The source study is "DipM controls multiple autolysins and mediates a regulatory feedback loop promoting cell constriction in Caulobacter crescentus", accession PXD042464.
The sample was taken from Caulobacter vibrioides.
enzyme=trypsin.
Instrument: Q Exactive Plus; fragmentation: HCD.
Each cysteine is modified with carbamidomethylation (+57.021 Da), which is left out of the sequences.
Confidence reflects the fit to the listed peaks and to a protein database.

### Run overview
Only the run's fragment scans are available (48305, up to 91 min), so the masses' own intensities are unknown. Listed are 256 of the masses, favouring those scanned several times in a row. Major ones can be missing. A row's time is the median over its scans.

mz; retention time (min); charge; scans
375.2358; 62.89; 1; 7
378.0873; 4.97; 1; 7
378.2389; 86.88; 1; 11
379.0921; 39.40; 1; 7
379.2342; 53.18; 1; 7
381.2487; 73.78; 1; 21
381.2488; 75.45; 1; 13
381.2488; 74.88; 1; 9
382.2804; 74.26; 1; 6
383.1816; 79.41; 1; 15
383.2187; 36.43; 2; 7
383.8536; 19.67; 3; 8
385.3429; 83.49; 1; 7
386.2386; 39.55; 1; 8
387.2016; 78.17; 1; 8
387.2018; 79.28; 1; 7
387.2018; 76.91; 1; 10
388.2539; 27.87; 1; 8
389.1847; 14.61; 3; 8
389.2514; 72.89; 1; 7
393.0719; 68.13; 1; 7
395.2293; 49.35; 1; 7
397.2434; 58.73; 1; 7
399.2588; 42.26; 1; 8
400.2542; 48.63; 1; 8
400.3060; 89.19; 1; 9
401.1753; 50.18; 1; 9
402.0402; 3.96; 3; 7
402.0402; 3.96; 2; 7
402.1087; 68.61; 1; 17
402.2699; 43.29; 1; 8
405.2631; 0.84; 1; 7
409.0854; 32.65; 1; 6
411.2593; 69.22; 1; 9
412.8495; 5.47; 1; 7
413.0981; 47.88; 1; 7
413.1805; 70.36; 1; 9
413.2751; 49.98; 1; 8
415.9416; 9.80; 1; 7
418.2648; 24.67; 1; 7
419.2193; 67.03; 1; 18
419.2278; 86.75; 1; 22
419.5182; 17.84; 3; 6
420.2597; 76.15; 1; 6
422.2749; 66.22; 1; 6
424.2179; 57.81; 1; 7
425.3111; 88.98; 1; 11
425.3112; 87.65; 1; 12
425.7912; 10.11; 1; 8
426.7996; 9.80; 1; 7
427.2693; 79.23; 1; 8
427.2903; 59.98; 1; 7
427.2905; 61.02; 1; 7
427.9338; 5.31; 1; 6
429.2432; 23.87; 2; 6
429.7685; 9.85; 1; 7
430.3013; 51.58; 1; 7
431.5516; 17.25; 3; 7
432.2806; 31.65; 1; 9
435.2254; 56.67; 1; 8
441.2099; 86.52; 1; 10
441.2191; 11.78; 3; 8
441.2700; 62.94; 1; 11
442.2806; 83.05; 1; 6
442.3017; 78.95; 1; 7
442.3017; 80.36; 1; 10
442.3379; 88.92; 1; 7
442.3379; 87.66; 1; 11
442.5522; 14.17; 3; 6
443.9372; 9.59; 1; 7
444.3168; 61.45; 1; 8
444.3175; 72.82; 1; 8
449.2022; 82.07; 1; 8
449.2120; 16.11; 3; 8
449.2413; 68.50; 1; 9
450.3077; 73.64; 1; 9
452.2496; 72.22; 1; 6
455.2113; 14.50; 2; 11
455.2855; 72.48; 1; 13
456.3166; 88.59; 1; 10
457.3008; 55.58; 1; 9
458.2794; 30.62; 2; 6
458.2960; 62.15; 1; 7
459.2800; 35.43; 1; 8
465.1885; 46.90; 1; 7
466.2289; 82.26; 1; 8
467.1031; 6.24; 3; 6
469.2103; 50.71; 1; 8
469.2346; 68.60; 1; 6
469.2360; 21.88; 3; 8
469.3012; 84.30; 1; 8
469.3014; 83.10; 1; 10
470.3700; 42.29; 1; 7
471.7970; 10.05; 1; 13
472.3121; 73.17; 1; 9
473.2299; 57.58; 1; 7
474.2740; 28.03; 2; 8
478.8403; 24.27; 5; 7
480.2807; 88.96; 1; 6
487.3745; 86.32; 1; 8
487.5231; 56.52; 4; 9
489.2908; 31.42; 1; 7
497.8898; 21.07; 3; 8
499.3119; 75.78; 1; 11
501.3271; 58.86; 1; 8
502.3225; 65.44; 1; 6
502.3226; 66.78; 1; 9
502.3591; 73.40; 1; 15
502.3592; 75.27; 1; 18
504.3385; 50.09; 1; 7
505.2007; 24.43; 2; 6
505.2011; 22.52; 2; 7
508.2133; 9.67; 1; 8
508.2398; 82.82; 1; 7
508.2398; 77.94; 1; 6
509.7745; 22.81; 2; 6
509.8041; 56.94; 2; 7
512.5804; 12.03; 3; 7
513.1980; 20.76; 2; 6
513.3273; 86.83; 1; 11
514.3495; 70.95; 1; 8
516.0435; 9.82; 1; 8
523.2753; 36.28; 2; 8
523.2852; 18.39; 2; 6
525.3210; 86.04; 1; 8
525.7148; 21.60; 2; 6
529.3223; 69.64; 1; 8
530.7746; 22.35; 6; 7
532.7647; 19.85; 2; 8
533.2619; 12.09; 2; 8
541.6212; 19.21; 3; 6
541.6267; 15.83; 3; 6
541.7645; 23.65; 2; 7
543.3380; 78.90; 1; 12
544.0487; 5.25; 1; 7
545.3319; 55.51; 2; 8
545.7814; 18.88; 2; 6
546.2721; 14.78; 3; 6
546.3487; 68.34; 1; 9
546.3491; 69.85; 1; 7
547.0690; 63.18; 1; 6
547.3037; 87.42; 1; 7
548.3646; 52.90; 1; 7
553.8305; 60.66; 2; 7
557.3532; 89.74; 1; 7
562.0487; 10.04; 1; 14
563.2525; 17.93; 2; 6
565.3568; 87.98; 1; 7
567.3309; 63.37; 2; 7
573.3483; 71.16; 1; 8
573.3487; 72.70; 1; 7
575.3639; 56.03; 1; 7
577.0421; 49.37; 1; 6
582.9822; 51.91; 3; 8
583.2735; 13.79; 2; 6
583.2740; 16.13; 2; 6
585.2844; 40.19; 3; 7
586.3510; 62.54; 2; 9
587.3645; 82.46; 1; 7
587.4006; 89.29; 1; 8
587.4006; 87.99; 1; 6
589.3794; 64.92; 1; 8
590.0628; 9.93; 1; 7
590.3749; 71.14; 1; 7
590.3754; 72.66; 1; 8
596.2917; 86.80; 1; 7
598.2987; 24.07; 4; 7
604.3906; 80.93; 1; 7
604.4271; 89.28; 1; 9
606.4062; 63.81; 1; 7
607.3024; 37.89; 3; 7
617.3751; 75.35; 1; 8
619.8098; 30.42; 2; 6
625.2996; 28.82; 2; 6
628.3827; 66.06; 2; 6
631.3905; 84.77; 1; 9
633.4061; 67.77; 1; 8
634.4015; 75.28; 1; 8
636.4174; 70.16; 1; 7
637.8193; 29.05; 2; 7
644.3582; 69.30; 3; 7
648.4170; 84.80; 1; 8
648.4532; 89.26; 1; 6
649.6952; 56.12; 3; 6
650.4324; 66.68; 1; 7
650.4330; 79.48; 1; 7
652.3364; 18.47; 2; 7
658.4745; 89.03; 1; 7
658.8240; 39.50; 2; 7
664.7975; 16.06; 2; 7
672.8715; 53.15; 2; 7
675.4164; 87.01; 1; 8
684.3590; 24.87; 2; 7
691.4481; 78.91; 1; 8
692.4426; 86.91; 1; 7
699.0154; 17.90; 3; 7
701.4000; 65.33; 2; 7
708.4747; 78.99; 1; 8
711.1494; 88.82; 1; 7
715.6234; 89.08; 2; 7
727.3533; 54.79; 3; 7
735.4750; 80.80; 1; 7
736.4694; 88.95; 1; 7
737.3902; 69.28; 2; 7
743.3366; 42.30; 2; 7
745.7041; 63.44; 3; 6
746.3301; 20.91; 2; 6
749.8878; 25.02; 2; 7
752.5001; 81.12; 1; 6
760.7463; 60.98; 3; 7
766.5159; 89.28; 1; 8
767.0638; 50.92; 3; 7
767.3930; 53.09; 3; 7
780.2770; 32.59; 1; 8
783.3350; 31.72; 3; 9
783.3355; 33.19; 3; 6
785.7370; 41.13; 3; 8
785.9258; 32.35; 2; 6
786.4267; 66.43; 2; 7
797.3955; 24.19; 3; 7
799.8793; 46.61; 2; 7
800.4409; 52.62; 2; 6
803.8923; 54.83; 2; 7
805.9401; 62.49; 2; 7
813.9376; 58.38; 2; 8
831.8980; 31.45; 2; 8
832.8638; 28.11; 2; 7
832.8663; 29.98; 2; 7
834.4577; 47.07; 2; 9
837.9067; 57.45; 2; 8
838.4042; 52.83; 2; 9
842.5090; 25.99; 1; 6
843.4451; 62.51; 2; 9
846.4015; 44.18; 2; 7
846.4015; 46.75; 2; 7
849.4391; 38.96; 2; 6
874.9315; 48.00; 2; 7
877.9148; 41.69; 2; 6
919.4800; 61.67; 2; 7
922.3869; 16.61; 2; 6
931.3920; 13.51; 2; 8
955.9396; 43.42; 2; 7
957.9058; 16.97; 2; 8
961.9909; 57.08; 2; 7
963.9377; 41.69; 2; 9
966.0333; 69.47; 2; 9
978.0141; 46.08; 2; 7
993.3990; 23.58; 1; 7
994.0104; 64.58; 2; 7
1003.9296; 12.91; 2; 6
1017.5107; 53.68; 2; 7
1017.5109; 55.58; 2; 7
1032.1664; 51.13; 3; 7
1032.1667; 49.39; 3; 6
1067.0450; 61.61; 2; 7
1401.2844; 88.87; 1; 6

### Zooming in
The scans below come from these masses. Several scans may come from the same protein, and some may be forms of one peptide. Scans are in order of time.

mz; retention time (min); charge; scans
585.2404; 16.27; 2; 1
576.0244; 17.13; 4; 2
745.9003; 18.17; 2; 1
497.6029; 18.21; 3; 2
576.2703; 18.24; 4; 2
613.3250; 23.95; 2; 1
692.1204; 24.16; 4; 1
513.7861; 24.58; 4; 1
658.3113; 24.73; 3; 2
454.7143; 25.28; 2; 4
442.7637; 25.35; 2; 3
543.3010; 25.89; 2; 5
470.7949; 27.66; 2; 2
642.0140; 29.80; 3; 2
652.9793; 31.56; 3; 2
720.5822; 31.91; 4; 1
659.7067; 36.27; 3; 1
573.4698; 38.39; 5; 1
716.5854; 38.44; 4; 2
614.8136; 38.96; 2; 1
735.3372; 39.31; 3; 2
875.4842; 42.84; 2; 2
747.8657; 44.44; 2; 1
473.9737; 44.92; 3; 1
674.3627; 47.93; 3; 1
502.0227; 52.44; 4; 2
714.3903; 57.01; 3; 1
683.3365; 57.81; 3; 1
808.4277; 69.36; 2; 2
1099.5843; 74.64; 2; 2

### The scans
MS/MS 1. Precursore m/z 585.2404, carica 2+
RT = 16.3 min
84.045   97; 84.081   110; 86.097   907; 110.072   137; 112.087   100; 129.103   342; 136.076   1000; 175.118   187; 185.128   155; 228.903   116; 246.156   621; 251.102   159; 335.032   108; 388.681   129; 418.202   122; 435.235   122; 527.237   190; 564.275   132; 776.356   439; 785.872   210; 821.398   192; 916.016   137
Assignment: YDDPDEPYR
Posterior probability: 99%
Ion assignments: 175.118 y1 | 435.235 y3 | 564.275 y4 | 776.356 y6 | 388.681 y6 2+ | 418.202 y3-NH3 | 251.102 a2 | 84.045 imm E-H2O | 112.087 imm R-NH3 | 136.076 imm Y

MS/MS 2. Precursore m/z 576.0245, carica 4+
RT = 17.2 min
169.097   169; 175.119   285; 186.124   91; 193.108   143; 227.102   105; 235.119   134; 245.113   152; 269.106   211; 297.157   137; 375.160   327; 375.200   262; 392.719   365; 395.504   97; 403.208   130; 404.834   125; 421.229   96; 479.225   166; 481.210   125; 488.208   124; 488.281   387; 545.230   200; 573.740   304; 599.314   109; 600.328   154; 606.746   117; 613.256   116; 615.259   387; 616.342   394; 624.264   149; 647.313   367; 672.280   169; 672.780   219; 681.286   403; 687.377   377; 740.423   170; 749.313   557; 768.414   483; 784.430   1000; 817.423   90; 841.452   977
Assignment: HMTGHGQPENGTNVGPAQIAER
Posterior probability: 99%
Ion assignments: 175.119 y1 | 375.200 y3 | 488.281 y4 | 616.342 y5 | 687.377 y6 | 784.430 y7 | 392.719 y7 2+ | 841.452 y8 | 421.229 y8 2+ | 269.106 b2 | 749.313 b7 | 375.160 b7 2+ | 488.208 b9 2+ | 545.230 b10 2+ | 573.740 b11 2+ | 624.264 b12 2+ | 681.286 b13 2+ | 599.314 y5-NH3 | 615.259 b12-H2O 2+ | 672.280 b13-H2O 2+ | 169.097 internal PA | 227.102 internal PE | 297.157 internal PAQ | 613.256 internal PENGTN | 672.780 b13-H2O 2+ isotope

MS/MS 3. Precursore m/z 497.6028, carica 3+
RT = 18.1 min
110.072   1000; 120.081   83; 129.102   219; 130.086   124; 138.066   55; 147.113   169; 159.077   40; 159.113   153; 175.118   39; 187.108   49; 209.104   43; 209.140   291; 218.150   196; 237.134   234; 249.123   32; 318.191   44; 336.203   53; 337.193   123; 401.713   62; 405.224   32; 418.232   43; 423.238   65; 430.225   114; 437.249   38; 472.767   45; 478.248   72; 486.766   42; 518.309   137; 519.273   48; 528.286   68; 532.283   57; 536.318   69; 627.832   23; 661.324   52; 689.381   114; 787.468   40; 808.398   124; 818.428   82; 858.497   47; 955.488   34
Assignment: HVVSIHEGLTAEAK
Posterior probability: 99%
Ion assignments: 147.113 y1 | 218.150 y2 | 418.232 y4 | 519.273 y5 | 689.381 y7 | 818.428 y8 | 955.488 y9 | 478.248 y9 2+ | 627.832 y12 2+ | 237.134 b2 | 336.203 b3 | 423.238 b4 | 536.318 b5 | 337.193 b6 2+ | 401.713 b7 2+ | 430.225 b8 2+ | 486.766 b9 2+ | 129.102 y1-H2O | 130.086 y1-NH3 | 318.191 b3-H2O | 405.224 b4-H2O | 518.309 b5-H2O | 528.286 b10-H2O 2+ | 209.140 a2 | 159.113 internal VS-CO | 187.108 internal VS | 437.249 internal VSIH | 110.072 imm H

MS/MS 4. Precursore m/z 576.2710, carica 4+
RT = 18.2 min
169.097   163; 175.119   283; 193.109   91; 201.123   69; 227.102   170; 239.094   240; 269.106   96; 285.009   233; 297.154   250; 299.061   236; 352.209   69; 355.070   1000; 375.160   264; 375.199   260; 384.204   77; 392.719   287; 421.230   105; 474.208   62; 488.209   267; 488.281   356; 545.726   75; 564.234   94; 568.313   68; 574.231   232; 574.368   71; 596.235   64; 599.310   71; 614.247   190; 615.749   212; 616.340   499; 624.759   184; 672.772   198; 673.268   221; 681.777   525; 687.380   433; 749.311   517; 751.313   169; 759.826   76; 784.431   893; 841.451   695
Against scan 2, the neutral mass is about 0.99 Da heavier. Recurring here: that scan's y3, y4, y5, y6, y7, y7 2+, y8 and y8 2+. Moved by the same mass, divided by the ion's charge: scan 2's b10 2+ to 545.726, b11 2+ to 574.231, b12 2+ to 624.759, b13 2+ to 681.777.
Assignment: HMTGHGQPEN(+0.98)GTNVGPAQIAER
Posterior probability: 98%
Ion assignments: 175.119 y1 | 375.199 y3 | 488.281 y4 | 616.340 y5 | 687.380 y6 | 784.431 y7 | 392.719 y7 2+ | 841.451 y8 | 421.230 y8 2+ | 269.106 b2 | 564.234 b5 | 749.311 b7 | 375.160 b7 2+ | 488.209 b9 2+ | 545.726 b10 2+ | 574.231 b11 2+ | 624.759 b12 2+ | 681.777 b13 2+ | 759.826 b15 2+ | 599.310 y5-NH3 | 384.204 y7-NH3 2+ | 615.749 b12-H2O 2+ | 672.772 b13-H2O 2+ | 673.268 b13-NH3 2+ | 751.313 b15-NH3 2+ | 169.097 internal PA | 227.102 internal PE | 297.154 internal PAQ

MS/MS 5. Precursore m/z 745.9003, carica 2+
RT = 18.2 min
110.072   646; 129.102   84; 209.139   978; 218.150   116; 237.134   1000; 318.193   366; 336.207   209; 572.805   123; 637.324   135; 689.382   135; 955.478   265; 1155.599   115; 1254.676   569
The same neutral mass as scan 3, at another charge and at about the same time. The peaks in common include that scan's b2, b3, y2, y7 and y9.
Assignment: HVVSIHEGLTAEAK
Posterior probability: 90%
Ion assignments: 218.150 y2 | 689.382 y7 | 955.478 y9 | 1155.599 y11 | 1254.676 y12 | 237.134 b2 | 336.207 b3 | 572.805 b11 2+ | 637.324 b12 2+ | 129.102 y1-H2O | 318.193 b3-H2O | 209.139 a2 | 110.072 imm H

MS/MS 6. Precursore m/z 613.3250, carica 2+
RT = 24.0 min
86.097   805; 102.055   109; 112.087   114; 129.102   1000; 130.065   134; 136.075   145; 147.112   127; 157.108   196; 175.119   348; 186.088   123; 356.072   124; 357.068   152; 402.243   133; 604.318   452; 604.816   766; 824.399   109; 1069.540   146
Assignment: RPGWTPENLR
Posterior probability: 90%
Ion assignments: 175.119 y1 | 402.243 y3 | 1069.540 y9 | 824.399 b7 | 157.108 y1-H2O | 604.318 precursor-H2O 2+ | 604.816 precursor-NH3 2+ | 86.097 imm L/I | 102.055 imm E | 112.087 imm R-NH3

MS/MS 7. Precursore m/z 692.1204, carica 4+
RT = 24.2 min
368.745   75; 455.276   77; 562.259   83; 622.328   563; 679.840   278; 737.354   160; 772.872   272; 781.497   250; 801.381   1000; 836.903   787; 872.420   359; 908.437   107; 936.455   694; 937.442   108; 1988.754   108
Assignment: KGAKPVTVIGAAAGADDGAINRNAAETAR
Posterior probability: 90%
Ion assignments: 622.328 y12 2+ | 679.840 y13 2+ | 737.354 y14 2+ | 772.872 y15 2+ | 801.381 y16 2+ | 836.903 y17 2+ | 872.420 y18 2+ | 936.455 y20 2+ | 781.497 b8

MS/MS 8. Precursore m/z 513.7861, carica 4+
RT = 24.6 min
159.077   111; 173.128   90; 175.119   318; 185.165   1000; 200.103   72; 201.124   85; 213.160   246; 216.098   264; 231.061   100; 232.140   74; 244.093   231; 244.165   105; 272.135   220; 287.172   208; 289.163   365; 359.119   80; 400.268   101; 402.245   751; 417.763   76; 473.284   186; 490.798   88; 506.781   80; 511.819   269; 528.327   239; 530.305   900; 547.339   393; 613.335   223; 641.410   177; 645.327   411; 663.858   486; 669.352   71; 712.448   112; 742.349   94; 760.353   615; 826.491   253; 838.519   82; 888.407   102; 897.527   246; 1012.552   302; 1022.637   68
Assignment: KGAKPVTVIGAAAGADDGAINR
Posterior probability: 90%
Ion assignments: 175.119 y1 | 289.163 y2 | 402.245 y3 | 473.284 y4 | 530.305 y5 | 645.327 y6 | 760.353 y7 | 888.407 y9 | 1022.637 b11 | 511.819 b11 2+ | 547.339 b12 2+ | 272.135 y2-NH3 | 742.349 y7-H2O | 173.128 internal VT-CO | 200.103 internal GAA | 201.124 internal VT | 231.061 internal DD | 244.093 internal GAD | 359.119 internal GADD
Another precursor seems to contribute: VLTGGVDANALQRPK, 3+, precursor 513.63. Ions: 213.160 b2 | 244.165 y2 | 400.268 y3 | 528.327 y4 | 641.410 y5 | 712.448 y6 | 826.491 y7 | 897.527 y8 | 1012.552 y9

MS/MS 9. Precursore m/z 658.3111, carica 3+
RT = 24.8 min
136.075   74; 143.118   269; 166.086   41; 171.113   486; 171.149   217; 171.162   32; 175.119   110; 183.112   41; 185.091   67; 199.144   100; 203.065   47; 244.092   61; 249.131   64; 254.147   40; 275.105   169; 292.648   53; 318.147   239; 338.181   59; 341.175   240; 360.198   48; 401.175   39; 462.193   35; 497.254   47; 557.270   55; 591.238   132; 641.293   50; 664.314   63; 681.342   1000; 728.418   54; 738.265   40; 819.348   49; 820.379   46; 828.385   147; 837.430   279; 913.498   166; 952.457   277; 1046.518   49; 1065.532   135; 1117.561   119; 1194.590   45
Assignment: AVM(+15.99)PSYNEIDGVPSHANR
Posterior probability: 99%
Ion assignments: 175.119 y1 | 360.198 y3 | 497.254 y4 | 249.131 y4 2+ | 292.648 y5 2+ | 681.342 y6 | 341.175 y6 2+ | 837.430 y8 | 952.457 y9 | 1065.532 y10 | 1194.590 y11 | 828.385 y15 2+ | 171.113 b2 | 318.147 b3 | 664.314 y6-NH3 | 254.147 b3-CH4SO | 143.118 a2 | 185.091 internal PS | 244.092 internal NE | 591.238 internal PSYNE | 136.075 imm Y

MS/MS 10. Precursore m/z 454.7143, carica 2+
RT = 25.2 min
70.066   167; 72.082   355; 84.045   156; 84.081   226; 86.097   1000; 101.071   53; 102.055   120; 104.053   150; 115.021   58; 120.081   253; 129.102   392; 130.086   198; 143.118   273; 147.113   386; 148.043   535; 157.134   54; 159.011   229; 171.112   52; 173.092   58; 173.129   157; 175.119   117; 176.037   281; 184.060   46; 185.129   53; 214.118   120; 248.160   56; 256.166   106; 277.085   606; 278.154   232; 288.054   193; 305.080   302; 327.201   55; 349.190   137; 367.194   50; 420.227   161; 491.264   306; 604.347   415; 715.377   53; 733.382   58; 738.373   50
Assignment: unidentified

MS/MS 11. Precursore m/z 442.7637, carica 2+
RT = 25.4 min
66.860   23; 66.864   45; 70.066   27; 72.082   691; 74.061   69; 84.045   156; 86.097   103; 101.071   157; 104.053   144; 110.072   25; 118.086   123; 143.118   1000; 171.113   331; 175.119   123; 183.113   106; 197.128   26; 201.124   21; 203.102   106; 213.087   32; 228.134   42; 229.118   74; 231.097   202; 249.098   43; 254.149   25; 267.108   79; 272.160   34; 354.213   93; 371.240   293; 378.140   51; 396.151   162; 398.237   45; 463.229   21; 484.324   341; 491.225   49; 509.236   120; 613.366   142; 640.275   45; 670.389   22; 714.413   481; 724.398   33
Assignment: AVTELPVR
Posterior probability: 99%
Ion assignments: 175.119 y1 | 371.240 y3 | 484.324 y4 | 613.366 y5 | 714.413 y6 | 171.113 b2 | 272.160 b3 | 354.213 y3-NH3 | 398.237 y7-H2O 2+ | 254.149 b3-H2O | 143.118 a2 | 183.113 internal VT-H2O | 197.128 internal PV | 201.124 internal VT | 203.102 internal TE-CO | 213.087 internal TE-H2O | 231.097 internal TE | 70.066 imm P | 72.082 imm V | 74.061 imm T | 84.045 imm E-H2O | 86.097 imm L/I

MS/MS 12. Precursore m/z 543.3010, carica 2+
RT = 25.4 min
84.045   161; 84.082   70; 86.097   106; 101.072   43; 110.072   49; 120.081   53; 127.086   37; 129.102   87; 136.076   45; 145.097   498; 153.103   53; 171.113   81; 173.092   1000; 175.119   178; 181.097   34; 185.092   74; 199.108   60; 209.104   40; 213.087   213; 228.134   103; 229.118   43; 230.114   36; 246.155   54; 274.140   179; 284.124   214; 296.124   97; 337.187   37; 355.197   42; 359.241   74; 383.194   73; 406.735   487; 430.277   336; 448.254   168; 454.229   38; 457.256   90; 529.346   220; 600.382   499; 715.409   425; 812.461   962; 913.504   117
Assignment: TATPDAVALAR
Posterior probability: 99%
Ion assignments: 175.119 y1 | 246.155 y2 | 359.241 y3 | 430.277 y4 | 529.346 y5 | 600.382 y6 | 715.409 y7 | 812.461 y8 | 406.735 y8 2+ | 913.504 y9 | 457.256 y9 2+ | 173.092 b2 | 274.140 b3 | 448.254 y9-H2O 2+ | 145.097 a2 | 171.113 internal AV | 181.097 internal TP-H2O | 185.092 internal PD-CO | 199.108 internal TP | 213.087 internal PD | 284.124 internal PDA | 383.194 internal PDAV | 454.229 internal PDAVA | 86.097 imm L/I

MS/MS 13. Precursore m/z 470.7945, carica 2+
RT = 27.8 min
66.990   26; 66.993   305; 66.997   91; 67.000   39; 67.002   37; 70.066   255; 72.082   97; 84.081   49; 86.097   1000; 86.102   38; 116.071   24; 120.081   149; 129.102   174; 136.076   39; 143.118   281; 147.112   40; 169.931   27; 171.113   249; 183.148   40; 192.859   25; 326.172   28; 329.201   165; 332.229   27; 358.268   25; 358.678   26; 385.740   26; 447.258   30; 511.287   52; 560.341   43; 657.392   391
Assignment: GLLPLDGKK
Posterior probability: 99%
Ion assignments: 147.112 y1 | 332.229 y3 | 447.258 y4 | 560.341 y5 | 657.392 y6 | 329.201 y6 2+ | 385.740 y7 2+ | 171.113 b2 | 129.102 y1-H2O | 143.118 a2 | 326.172 internal PLD | 511.287 internal PLDGK | 70.066 imm P | 84.081 imm K-NH3 | 86.097 imm L/I

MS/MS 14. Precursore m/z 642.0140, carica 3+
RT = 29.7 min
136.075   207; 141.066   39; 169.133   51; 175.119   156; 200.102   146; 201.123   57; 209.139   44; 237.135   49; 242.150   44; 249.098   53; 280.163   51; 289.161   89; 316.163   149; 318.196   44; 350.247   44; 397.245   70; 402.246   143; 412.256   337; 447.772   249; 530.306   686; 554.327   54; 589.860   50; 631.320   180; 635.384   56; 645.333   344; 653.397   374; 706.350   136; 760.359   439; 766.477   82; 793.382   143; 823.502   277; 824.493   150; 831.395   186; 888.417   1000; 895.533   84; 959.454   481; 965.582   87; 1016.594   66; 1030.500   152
Against scan 8, the neutral mass is about 128.10 Da lighter. Recurring here: that scan's y1, y2, y3, y5, y6, y7 and y9. Shifted by that mass, divided by the ion's charge: scan 8's b11 2+ to 447.772 (b10 2+ here).
Assignment: GAKPVTVIGAAAGADDGAINR
Posterior probability: 99%
Ion assignments: 175.119 y1 | 289.161 y2 | 402.246 y3 | 530.306 y5 | 645.333 y6 | 760.359 y7 | 831.395 y8 | 888.417 y9 | 959.454 y10 | 1030.500 y11 | 554.327 b6 | 653.397 b7 | 766.477 b8 | 823.502 b9 | 412.256 b9 2+ | 447.772 b10 2+ | 965.582 b11 | 635.384 b7-H2O | 318.196 b7-H2O 2+ | 200.102 internal GAA | 201.123 internal VT | 242.150 internal IGA | 397.245 internal PVTV

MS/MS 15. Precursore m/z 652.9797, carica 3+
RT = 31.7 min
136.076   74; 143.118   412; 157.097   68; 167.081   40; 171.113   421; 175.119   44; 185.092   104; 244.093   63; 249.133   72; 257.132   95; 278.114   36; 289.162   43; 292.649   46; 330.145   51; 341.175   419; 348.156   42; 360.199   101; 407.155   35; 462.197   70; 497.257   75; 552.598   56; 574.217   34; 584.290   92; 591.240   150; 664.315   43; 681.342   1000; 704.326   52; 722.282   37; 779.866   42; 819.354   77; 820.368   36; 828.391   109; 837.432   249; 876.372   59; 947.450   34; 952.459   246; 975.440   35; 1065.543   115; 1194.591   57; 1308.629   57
Compared with scan 9, the neutral mass is about 15.99 Da lighter. The peaks in common include scan 9's y5 2+, y6, y6 2+, y8, y9, y10, y11 and y15 2+.
Assignment: AVMPSYNEIDGVPSHANR
Posterior probability: 99%
Ion assignments: 175.119 y1 | 289.162 y2 | 360.199 y3 | 497.257 y4 | 249.133 y4 2+ | 584.290 y5 | 292.649 y5 2+ | 681.342 y6 | 341.175 y6 2+ | 837.432 y8 | 952.459 y9 | 1065.543 y10 | 1194.591 y11 | 1308.629 y12 | 779.866 y14 2+ | 828.391 y15 2+ | 552.598 y15 3+ | 171.113 b2 | 664.315 y6-NH3 | 143.118 a2 | 157.097 internal GV | 167.081 internal PS-H2O | 185.092 internal PS | 244.093 internal NE | 278.114 internal YN | 330.145 internal PSY-H2O | 348.156 internal PSY | 407.155 internal YNE | 462.197 internal PSYN | 591.240 internal PSYNE | 704.326 internal PSYNEI | 136.076 imm Y

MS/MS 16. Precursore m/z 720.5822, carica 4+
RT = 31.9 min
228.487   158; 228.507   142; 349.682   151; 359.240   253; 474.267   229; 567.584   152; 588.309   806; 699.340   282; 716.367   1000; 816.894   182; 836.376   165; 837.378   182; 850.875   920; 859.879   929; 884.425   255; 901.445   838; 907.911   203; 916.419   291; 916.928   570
Assignment: EAWADHHLGDRDSLDLM(+15.99)GQQNDLAR
Posterior probability: 90%
Ion assignments: 359.240 y3 | 474.267 y4 | 588.309 y5 | 716.367 y6 | 901.445 y8 | 859.879 b15 2+ | 916.419 b16 2+ | 699.340 y6-NH3 | 349.682 y6-H2O 2+ | 884.425 y8-NH3 | 850.875 b15-H2O 2+ | 907.911 b16-NH3 2+ | 916.928 b16 2+ isotope

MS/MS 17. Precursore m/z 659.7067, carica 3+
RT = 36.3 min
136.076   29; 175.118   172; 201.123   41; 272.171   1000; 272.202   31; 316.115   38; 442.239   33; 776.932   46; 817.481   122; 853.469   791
Assignment: ARGSNLALAPVVDVARDPR
Posterior probability: 60%
Ion assignments: 175.118 y1 | 272.171 y2 | 853.469 b17 2+ | 442.239 internal DVAR

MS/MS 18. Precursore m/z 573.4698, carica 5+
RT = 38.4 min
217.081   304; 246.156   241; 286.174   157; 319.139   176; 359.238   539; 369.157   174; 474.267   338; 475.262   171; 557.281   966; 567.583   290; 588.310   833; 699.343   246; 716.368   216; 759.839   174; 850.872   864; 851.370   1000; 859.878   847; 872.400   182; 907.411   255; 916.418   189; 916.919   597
Compared with scan 16, this peptide measures about 15.99 Da lighter. Recurring here: that scan's b15 2+, b16 2+, y3, y4, y5 and y6.
Assignment: EAWADHHLGDRDSLDLMGQQNDLAR
Posterior probability: 90%
Ion assignments: 246.156 y2 | 359.238 y3 | 474.267 y4 | 588.310 y5 | 716.368 y6 | 859.878 b15 2+ | 916.418 b16 2+ | 699.343 y6-NH3 | 369.157 b3-H2O | 850.872 b15-H2O 2+ | 851.370 b15-NH3 2+ | 907.411 b16-H2O 2+

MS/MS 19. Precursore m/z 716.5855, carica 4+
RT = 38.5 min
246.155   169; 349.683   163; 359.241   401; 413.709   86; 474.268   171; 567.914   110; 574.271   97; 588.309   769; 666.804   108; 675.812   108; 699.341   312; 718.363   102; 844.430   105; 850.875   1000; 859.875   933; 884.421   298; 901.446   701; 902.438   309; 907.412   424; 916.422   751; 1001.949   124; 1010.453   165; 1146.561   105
Same neutral mass as scan 18, at another charge and at about the same time. Shared peaks include that scan's b15 2+, b16 2+, y2, y3, y4 and y5.
Assignment: EAWADHHLGDRDSLDLMGQQNDLAR
Posterior probability: 90%
Ion assignments: 246.155 y2 | 359.241 y3 | 474.268 y4 | 588.309 y5 | 844.430 y7 | 901.446 y8 | 859.875 b15 2+ | 916.422 b16 2+ | 1010.453 b18 2+ | 699.341 y6-NH3 | 349.683 y6-H2O 2+ | 413.709 y7-H2O 2+ | 884.421 y8-NH3 | 850.875 b15-H2O 2+ | 907.412 b16-H2O 2+ | 1001.949 b18-NH3 2+

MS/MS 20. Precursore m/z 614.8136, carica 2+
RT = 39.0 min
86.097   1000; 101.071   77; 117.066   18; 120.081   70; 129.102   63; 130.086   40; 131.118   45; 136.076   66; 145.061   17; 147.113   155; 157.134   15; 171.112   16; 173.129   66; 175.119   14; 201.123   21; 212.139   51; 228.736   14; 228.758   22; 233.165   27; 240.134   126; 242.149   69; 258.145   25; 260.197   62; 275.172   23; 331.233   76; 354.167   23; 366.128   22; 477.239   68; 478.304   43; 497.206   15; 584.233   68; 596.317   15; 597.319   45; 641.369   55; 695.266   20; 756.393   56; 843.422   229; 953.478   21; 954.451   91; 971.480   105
Assignment: GSIQSDYFAIK
Posterior probability: 99%
Ion assignments: 147.113 y1 | 260.197 y2 | 331.233 y3 | 478.304 y4 | 641.369 y5 | 756.393 y6 | 843.422 y7 | 971.480 y8 | 145.061 b2 | 258.145 b3 | 129.102 y1-H2O | 130.086 y1-NH3 | 953.478 y8-H2O | 954.451 y8-NH3 | 477.239 y8-H2O 2+ | 240.134 b3-H2O | 117.066 a2 | 173.129 internal SI-CO | 201.123 internal SI | 242.149 internal IQ | 366.128 internal SDY | 497.206 internal DYFA | 86.097 imm L/I | 101.071 imm Q | 120.081 imm F | 136.076 imm Y

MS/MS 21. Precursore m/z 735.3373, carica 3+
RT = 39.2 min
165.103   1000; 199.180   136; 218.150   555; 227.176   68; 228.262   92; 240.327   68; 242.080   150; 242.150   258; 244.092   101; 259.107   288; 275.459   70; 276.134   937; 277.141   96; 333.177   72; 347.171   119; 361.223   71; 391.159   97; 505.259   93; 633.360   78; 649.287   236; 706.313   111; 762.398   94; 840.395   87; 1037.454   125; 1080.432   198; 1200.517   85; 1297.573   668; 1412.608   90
Assignment: FQAGLFENPYCDEKTADAK
Posterior probability: 99%
Ion assignments: 218.150 y2 | 333.177 y3 | 505.259 y5 | 633.360 y6 | 762.398 y7 | 1037.454 y9 | 1200.517 y10 | 1297.573 y11 | 649.287 y11 2+ | 706.313 y12 2+ | 276.134 b2 | 347.171 b3 | 259.107 b2-NH3 | 242.150 internal AGL | 244.092 internal EN | 391.159 internal FEN

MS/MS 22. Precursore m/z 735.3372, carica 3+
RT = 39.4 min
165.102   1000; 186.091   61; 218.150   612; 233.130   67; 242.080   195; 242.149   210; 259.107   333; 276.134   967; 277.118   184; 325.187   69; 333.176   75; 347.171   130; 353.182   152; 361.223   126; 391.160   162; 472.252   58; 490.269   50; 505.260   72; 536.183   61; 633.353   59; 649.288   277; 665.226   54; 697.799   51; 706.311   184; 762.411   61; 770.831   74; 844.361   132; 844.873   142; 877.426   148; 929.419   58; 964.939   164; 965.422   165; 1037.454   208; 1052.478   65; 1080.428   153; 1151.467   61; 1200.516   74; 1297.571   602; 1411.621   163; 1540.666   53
Same precursor as scan 21 and at about the same time. Shared peaks include that scan's y3, y5, y6, y9, y10, y11, y11 2+ and y12 2+.
Assignment: FQAGLFENPYCDEKTADAK
Posterior probability: 99%
Ion assignments: 218.150 y2 | 333.176 y3 | 505.260 y5 | 633.353 y6 | 877.426 y8 | 1037.454 y9 | 1200.516 y10 | 1297.571 y11 | 649.288 y11 2+ | 1411.621 y12 | 706.311 y12 2+ | 1540.666 y13 | 770.831 y13 2+ | 844.361 y14 2+ | 929.419 y16 2+ | 964.939 y17 2+ | 276.134 b2 | 347.171 b3 | 697.799 y12-NH3 2+ | 259.107 b2-NH3 | 242.149 internal AGL | 277.118 internal FE | 391.160 internal FEN | 536.183 internal PYCD | 665.226 internal PYCDE

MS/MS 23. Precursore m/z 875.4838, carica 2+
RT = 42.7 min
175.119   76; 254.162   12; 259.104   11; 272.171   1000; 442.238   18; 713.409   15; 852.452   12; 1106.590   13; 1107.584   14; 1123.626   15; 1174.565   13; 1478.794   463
Assignment: GSNLALAPVVDVARDPR
Posterior probability: 90%
Ion assignments: 175.119 y1 | 272.171 y2 | 713.409 y6 | 1123.626 y10 | 259.104 b3 | 1478.794 b15 | 254.162 y2-H2O | 1106.590 y10-NH3 | 442.238 internal DVAR | 1107.584 y10-NH3 isotope

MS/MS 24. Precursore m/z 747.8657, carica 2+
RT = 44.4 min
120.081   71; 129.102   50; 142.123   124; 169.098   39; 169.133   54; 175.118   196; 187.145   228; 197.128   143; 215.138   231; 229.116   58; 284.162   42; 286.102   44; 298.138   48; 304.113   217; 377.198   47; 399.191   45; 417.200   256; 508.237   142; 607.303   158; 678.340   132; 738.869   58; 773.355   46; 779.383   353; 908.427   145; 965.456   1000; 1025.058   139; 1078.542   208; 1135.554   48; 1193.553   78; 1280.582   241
Assignment: LTSDLGETAVMAMR
Posterior probability: 99%
Ion assignments: 175.118 y1 | 377.198 y3 | 508.237 y4 | 607.303 y5 | 678.340 y6 | 779.383 y7 | 908.427 y8 | 965.456 y9 | 1078.542 y10 | 1193.553 y11 | 1280.582 y12 | 215.138 b2 | 417.200 b4 | 197.128 b2-H2O | 284.162 b3-H2O | 399.191 b4-H2O | 187.145 a2 | 738.869 precursor-H2O 2+ | 229.116 internal DL | 286.102 internal TSD-H2O | 304.113 internal TSD

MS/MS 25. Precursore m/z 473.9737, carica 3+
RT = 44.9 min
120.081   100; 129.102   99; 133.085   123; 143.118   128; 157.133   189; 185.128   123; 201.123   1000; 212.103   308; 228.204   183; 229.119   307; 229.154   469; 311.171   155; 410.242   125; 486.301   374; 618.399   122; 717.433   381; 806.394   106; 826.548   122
Assignment: IAPNVVVKIPLTR
Posterior probability: 90%
Ion assignments: 486.301 y4 | 826.548 y7 | 618.399 y11 2+ | 185.128 b2 | 157.133 a2 | 311.171 internal PNV | 410.242 internal PNVV

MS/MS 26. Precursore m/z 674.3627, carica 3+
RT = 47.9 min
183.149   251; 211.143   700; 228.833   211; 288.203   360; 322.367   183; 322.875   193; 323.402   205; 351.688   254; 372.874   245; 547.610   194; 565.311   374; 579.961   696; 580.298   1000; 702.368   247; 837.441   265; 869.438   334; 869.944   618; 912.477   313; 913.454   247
Assignment: LGIPLLM(+15.99)HDEALHGYVAR
Posterior probability: 60%
Ion assignments: 565.311 y5 | 702.368 y6 | 351.688 y6 2+ | 869.438 y15 2+ | 579.961 y15 3+ | 837.441 y15-CH4SO 2+ | 580.298 y15 3+ isotope | 869.944 y15 2+ isotope

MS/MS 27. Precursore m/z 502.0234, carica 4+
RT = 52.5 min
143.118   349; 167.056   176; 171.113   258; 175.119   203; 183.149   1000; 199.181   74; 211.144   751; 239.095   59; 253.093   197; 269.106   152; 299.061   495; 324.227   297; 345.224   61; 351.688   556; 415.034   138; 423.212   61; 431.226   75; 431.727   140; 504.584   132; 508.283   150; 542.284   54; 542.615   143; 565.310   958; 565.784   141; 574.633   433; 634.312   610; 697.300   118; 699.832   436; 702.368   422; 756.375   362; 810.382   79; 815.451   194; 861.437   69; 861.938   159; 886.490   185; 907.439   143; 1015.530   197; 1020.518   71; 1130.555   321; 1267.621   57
Assignment: LGIPLLMHDEALHGYVAR
Posterior probability: 99%
Ion assignments: 175.119 y1 | 345.224 y3 | 508.283 y4 | 565.310 y5 | 702.368 y6 | 351.688 y6 2+ | 815.451 y7 | 886.490 y8 | 1015.530 y9 | 1130.555 y10 | 565.784 y10 2+ | 1267.621 y11 | 634.312 y11 2+ | 423.212 y11 3+ | 699.832 y12 2+ | 756.375 y13 2+ | 504.584 y13 3+ | 542.284 y14 3+ | 861.437 y15 2+ | 574.633 y15 3+ | 431.226 y15 4+ | 171.113 b2 | 143.118 a2 | 183.149 internal IP-CO | 211.144 internal IP | 253.093 internal HD | 269.106 internal MH | 324.227 internal IPL

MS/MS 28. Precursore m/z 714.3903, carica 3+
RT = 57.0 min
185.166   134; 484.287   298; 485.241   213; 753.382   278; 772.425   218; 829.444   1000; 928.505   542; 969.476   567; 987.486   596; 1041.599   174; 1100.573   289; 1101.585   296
Assignment: RVVEPGDFSILVGPNSVDLK
Posterior probability: 90%
Ion assignments: 772.425 y7 | 829.444 y8 | 928.505 y9 | 1041.599 y10 | 484.287 b4 | 753.382 b7 | 987.486 b9 | 1100.573 b10 | 969.476 b9-H2O | 485.241 b9-H2O 2+ | 1101.585 b10 isotope

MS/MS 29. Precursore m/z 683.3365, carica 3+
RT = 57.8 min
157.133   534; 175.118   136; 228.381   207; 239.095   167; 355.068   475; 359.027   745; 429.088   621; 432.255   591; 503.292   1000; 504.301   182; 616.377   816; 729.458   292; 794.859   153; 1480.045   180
Assignment: AIYDNYGYETEILAASVR
Posterior probability: 90%
Ion assignments: 175.118 y1 | 432.255 y4 | 503.292 y5 | 616.377 y6 | 729.458 y7 | 157.133 a2

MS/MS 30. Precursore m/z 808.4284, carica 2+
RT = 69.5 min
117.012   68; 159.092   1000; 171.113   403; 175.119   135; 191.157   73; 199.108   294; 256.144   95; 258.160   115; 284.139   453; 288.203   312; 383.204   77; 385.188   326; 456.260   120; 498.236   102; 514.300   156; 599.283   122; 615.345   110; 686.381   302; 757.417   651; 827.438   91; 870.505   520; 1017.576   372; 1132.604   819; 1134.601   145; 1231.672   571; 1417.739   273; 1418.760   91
Assignment: TPWVDFLAATPEIR
Posterior probability: 99%
Ion assignments: 175.119 y1 | 288.203 y2 | 514.300 y4 | 615.345 y5 | 686.381 y6 | 757.417 y7 | 870.505 y8 | 1017.576 y9 | 1132.604 y10 | 1231.672 y11 | 1417.739 y12 | 199.108 b2 | 385.188 b3 | 599.283 b5 | 171.113 a2 | 256.144 internal PW-CO | 284.139 internal PW | 498.236 internal PWVD | 159.092 imm W

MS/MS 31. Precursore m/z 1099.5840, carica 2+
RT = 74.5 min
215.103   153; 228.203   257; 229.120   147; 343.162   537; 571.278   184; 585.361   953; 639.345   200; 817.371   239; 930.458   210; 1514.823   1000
Assignment: AGVDVELPDGEAYALIPELVK
Posterior probability: 60%
Ion assignments: 585.361 y5 | 1514.823 y14 | 343.162 b4 | 571.278 b6 | 215.103 internal VD | 229.120 internal VE

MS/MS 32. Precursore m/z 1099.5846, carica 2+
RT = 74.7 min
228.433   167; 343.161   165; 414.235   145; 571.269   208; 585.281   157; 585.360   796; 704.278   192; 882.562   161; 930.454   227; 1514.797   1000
Assignment: AGVDVELPDGEAYALIPELVK
Posterior probability: 90%
Ion assignments: 585.360 y5 | 882.562 y8 | 1514.797 y14 | 343.161 b4 | 571.269 b6

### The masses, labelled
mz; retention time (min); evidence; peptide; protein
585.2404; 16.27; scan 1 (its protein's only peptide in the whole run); YDDPDEPYR; addB (rests on one peptide)
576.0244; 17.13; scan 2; HMTGHGQPENGTNVGPAQIAER; beta-glucosidase (A0A0H3CBJ4)
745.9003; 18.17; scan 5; HVVSIHEGLTAEAK; beta-glucosidase (A0A0H3CBJ4)
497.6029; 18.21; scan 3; HVVSIHEGLTAEAK; beta-glucosidase (A0A0H3CBJ4)
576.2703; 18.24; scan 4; HMTGHGQPEN(+0.98)GTNVGPAQIAER; beta-glucosidase (A0A0H3CBJ4)
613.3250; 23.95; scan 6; RPGWTPENLR; phosphoserine transaminase (A0A0H3CCZ2)
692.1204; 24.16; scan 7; KGAKPVTVIGAAAGADDGAINRNAAETAR; beta-glucosidase (A0A0H3CBJ4)
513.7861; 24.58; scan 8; KGAKPVTVIGAAAGADDGAINR; beta-glucosidase (A0A0H3CBJ4)
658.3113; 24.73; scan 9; AVM(+15.99)PSYNEIDGVPSHANR; beta-glucosidase (A0A0H3CBJ4)
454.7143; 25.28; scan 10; not assigned; -
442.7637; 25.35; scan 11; AVTELPVR; beta-glucosidase (A0A0H3CBJ4)
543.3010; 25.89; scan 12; TATPDAVALAR; beta-glucosidase (A0A0H3CBJ4)
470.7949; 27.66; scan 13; GLLPLDGKK; beta-glucosidase (A0A0H3CBJ4)
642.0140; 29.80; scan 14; GAKPVTVIGAAAGADDGAINR; beta-glucosidase (A0A0H3CBJ4)
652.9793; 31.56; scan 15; AVMPSYNEIDGVPSHANR; beta-glucosidase (A0A0H3CBJ4)
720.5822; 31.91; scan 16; EAWADHHLGDRDSLDLM(+15.99)GQQNDLAR; beta-glucosidase (A0A0H3CBJ4)
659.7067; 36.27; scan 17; ARGSNLALAPVVDVARDPR (uncertain); beta-glucosidase (A0A0H3CBJ4), if the peptide is right
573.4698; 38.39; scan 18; EAWADHHLGDRDSLDLMGQQNDLAR; beta-glucosidase (A0A0H3CBJ4)
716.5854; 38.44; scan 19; EAWADHHLGDRDSLDLMGQQNDLAR; beta-glucosidase (A0A0H3CBJ4)
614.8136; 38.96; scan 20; GSIQSDYFAIK; beta-glucosidase (A0A0H3CBJ4)
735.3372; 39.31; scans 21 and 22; FQAGLFENPYCDEKTADAK; beta-glucosidase (A0A0H3CBJ4)
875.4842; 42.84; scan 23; GSNLALAPVVDVARDPR; beta-glucosidase (A0A0H3CBJ4)
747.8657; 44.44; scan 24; LTSDLGETAVMAMR; beta-glucosidase (A0A0H3CBJ4)
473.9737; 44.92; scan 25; IAPNVVVKIPLTR; tal
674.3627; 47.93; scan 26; LGIPLLM(+15.99)HDEALHGYVAR (uncertain); beta-glucosidase (A0A0H3CBJ4), if the peptide is right
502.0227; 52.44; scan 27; LGIPLLMHDEALHGYVAR; beta-glucosidase (A0A0H3CBJ4)
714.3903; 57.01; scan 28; RVVEPGDFSILVGPNSVDLK; beta-glucosidase (A0A0H3CBJ4)
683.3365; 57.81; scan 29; AIYDNYGYETEILAASVR; tal
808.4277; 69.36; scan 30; TPWVDFLAATPEIR; phosphoserine transaminase (A0A0H3CCZ2)
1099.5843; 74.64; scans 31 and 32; AGVDVELPDGEAYALIPELVK; beta-glucosidase (A0A0H3CBJ4)

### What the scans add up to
- Scans 2, 3, 4, 5, 7, 8, 9, 11, 12, 13, 14, 15, 16, 18, 19, 20, 21, 22, 23, 24, 27, 28 and 32: 17 peptides of beta-glucosidase (CCNA_03149, A0A0H3CBJ4). These scans cover residues 109-137, 152-169, 204-220, 264-285, 298-323, 338-348, 356-390, 411-440, 455-463, 488-501, 564-588 and 780-799 of its 806 residues. Scans 17, 26 and 31 may belong here too.
- Scans 6 and 30: 2 peptides of phosphoserine transaminase (CCNA_03323, A0A0H3CCZ2). These scans cover residues 25-34 and 297-310 of its 396 residues.
- Scans 25 and 29: 2 peptides of Probable transaldolase (tal, B8H6D3). These scans cover residues 76-88 and 149-166 of its 217 residues.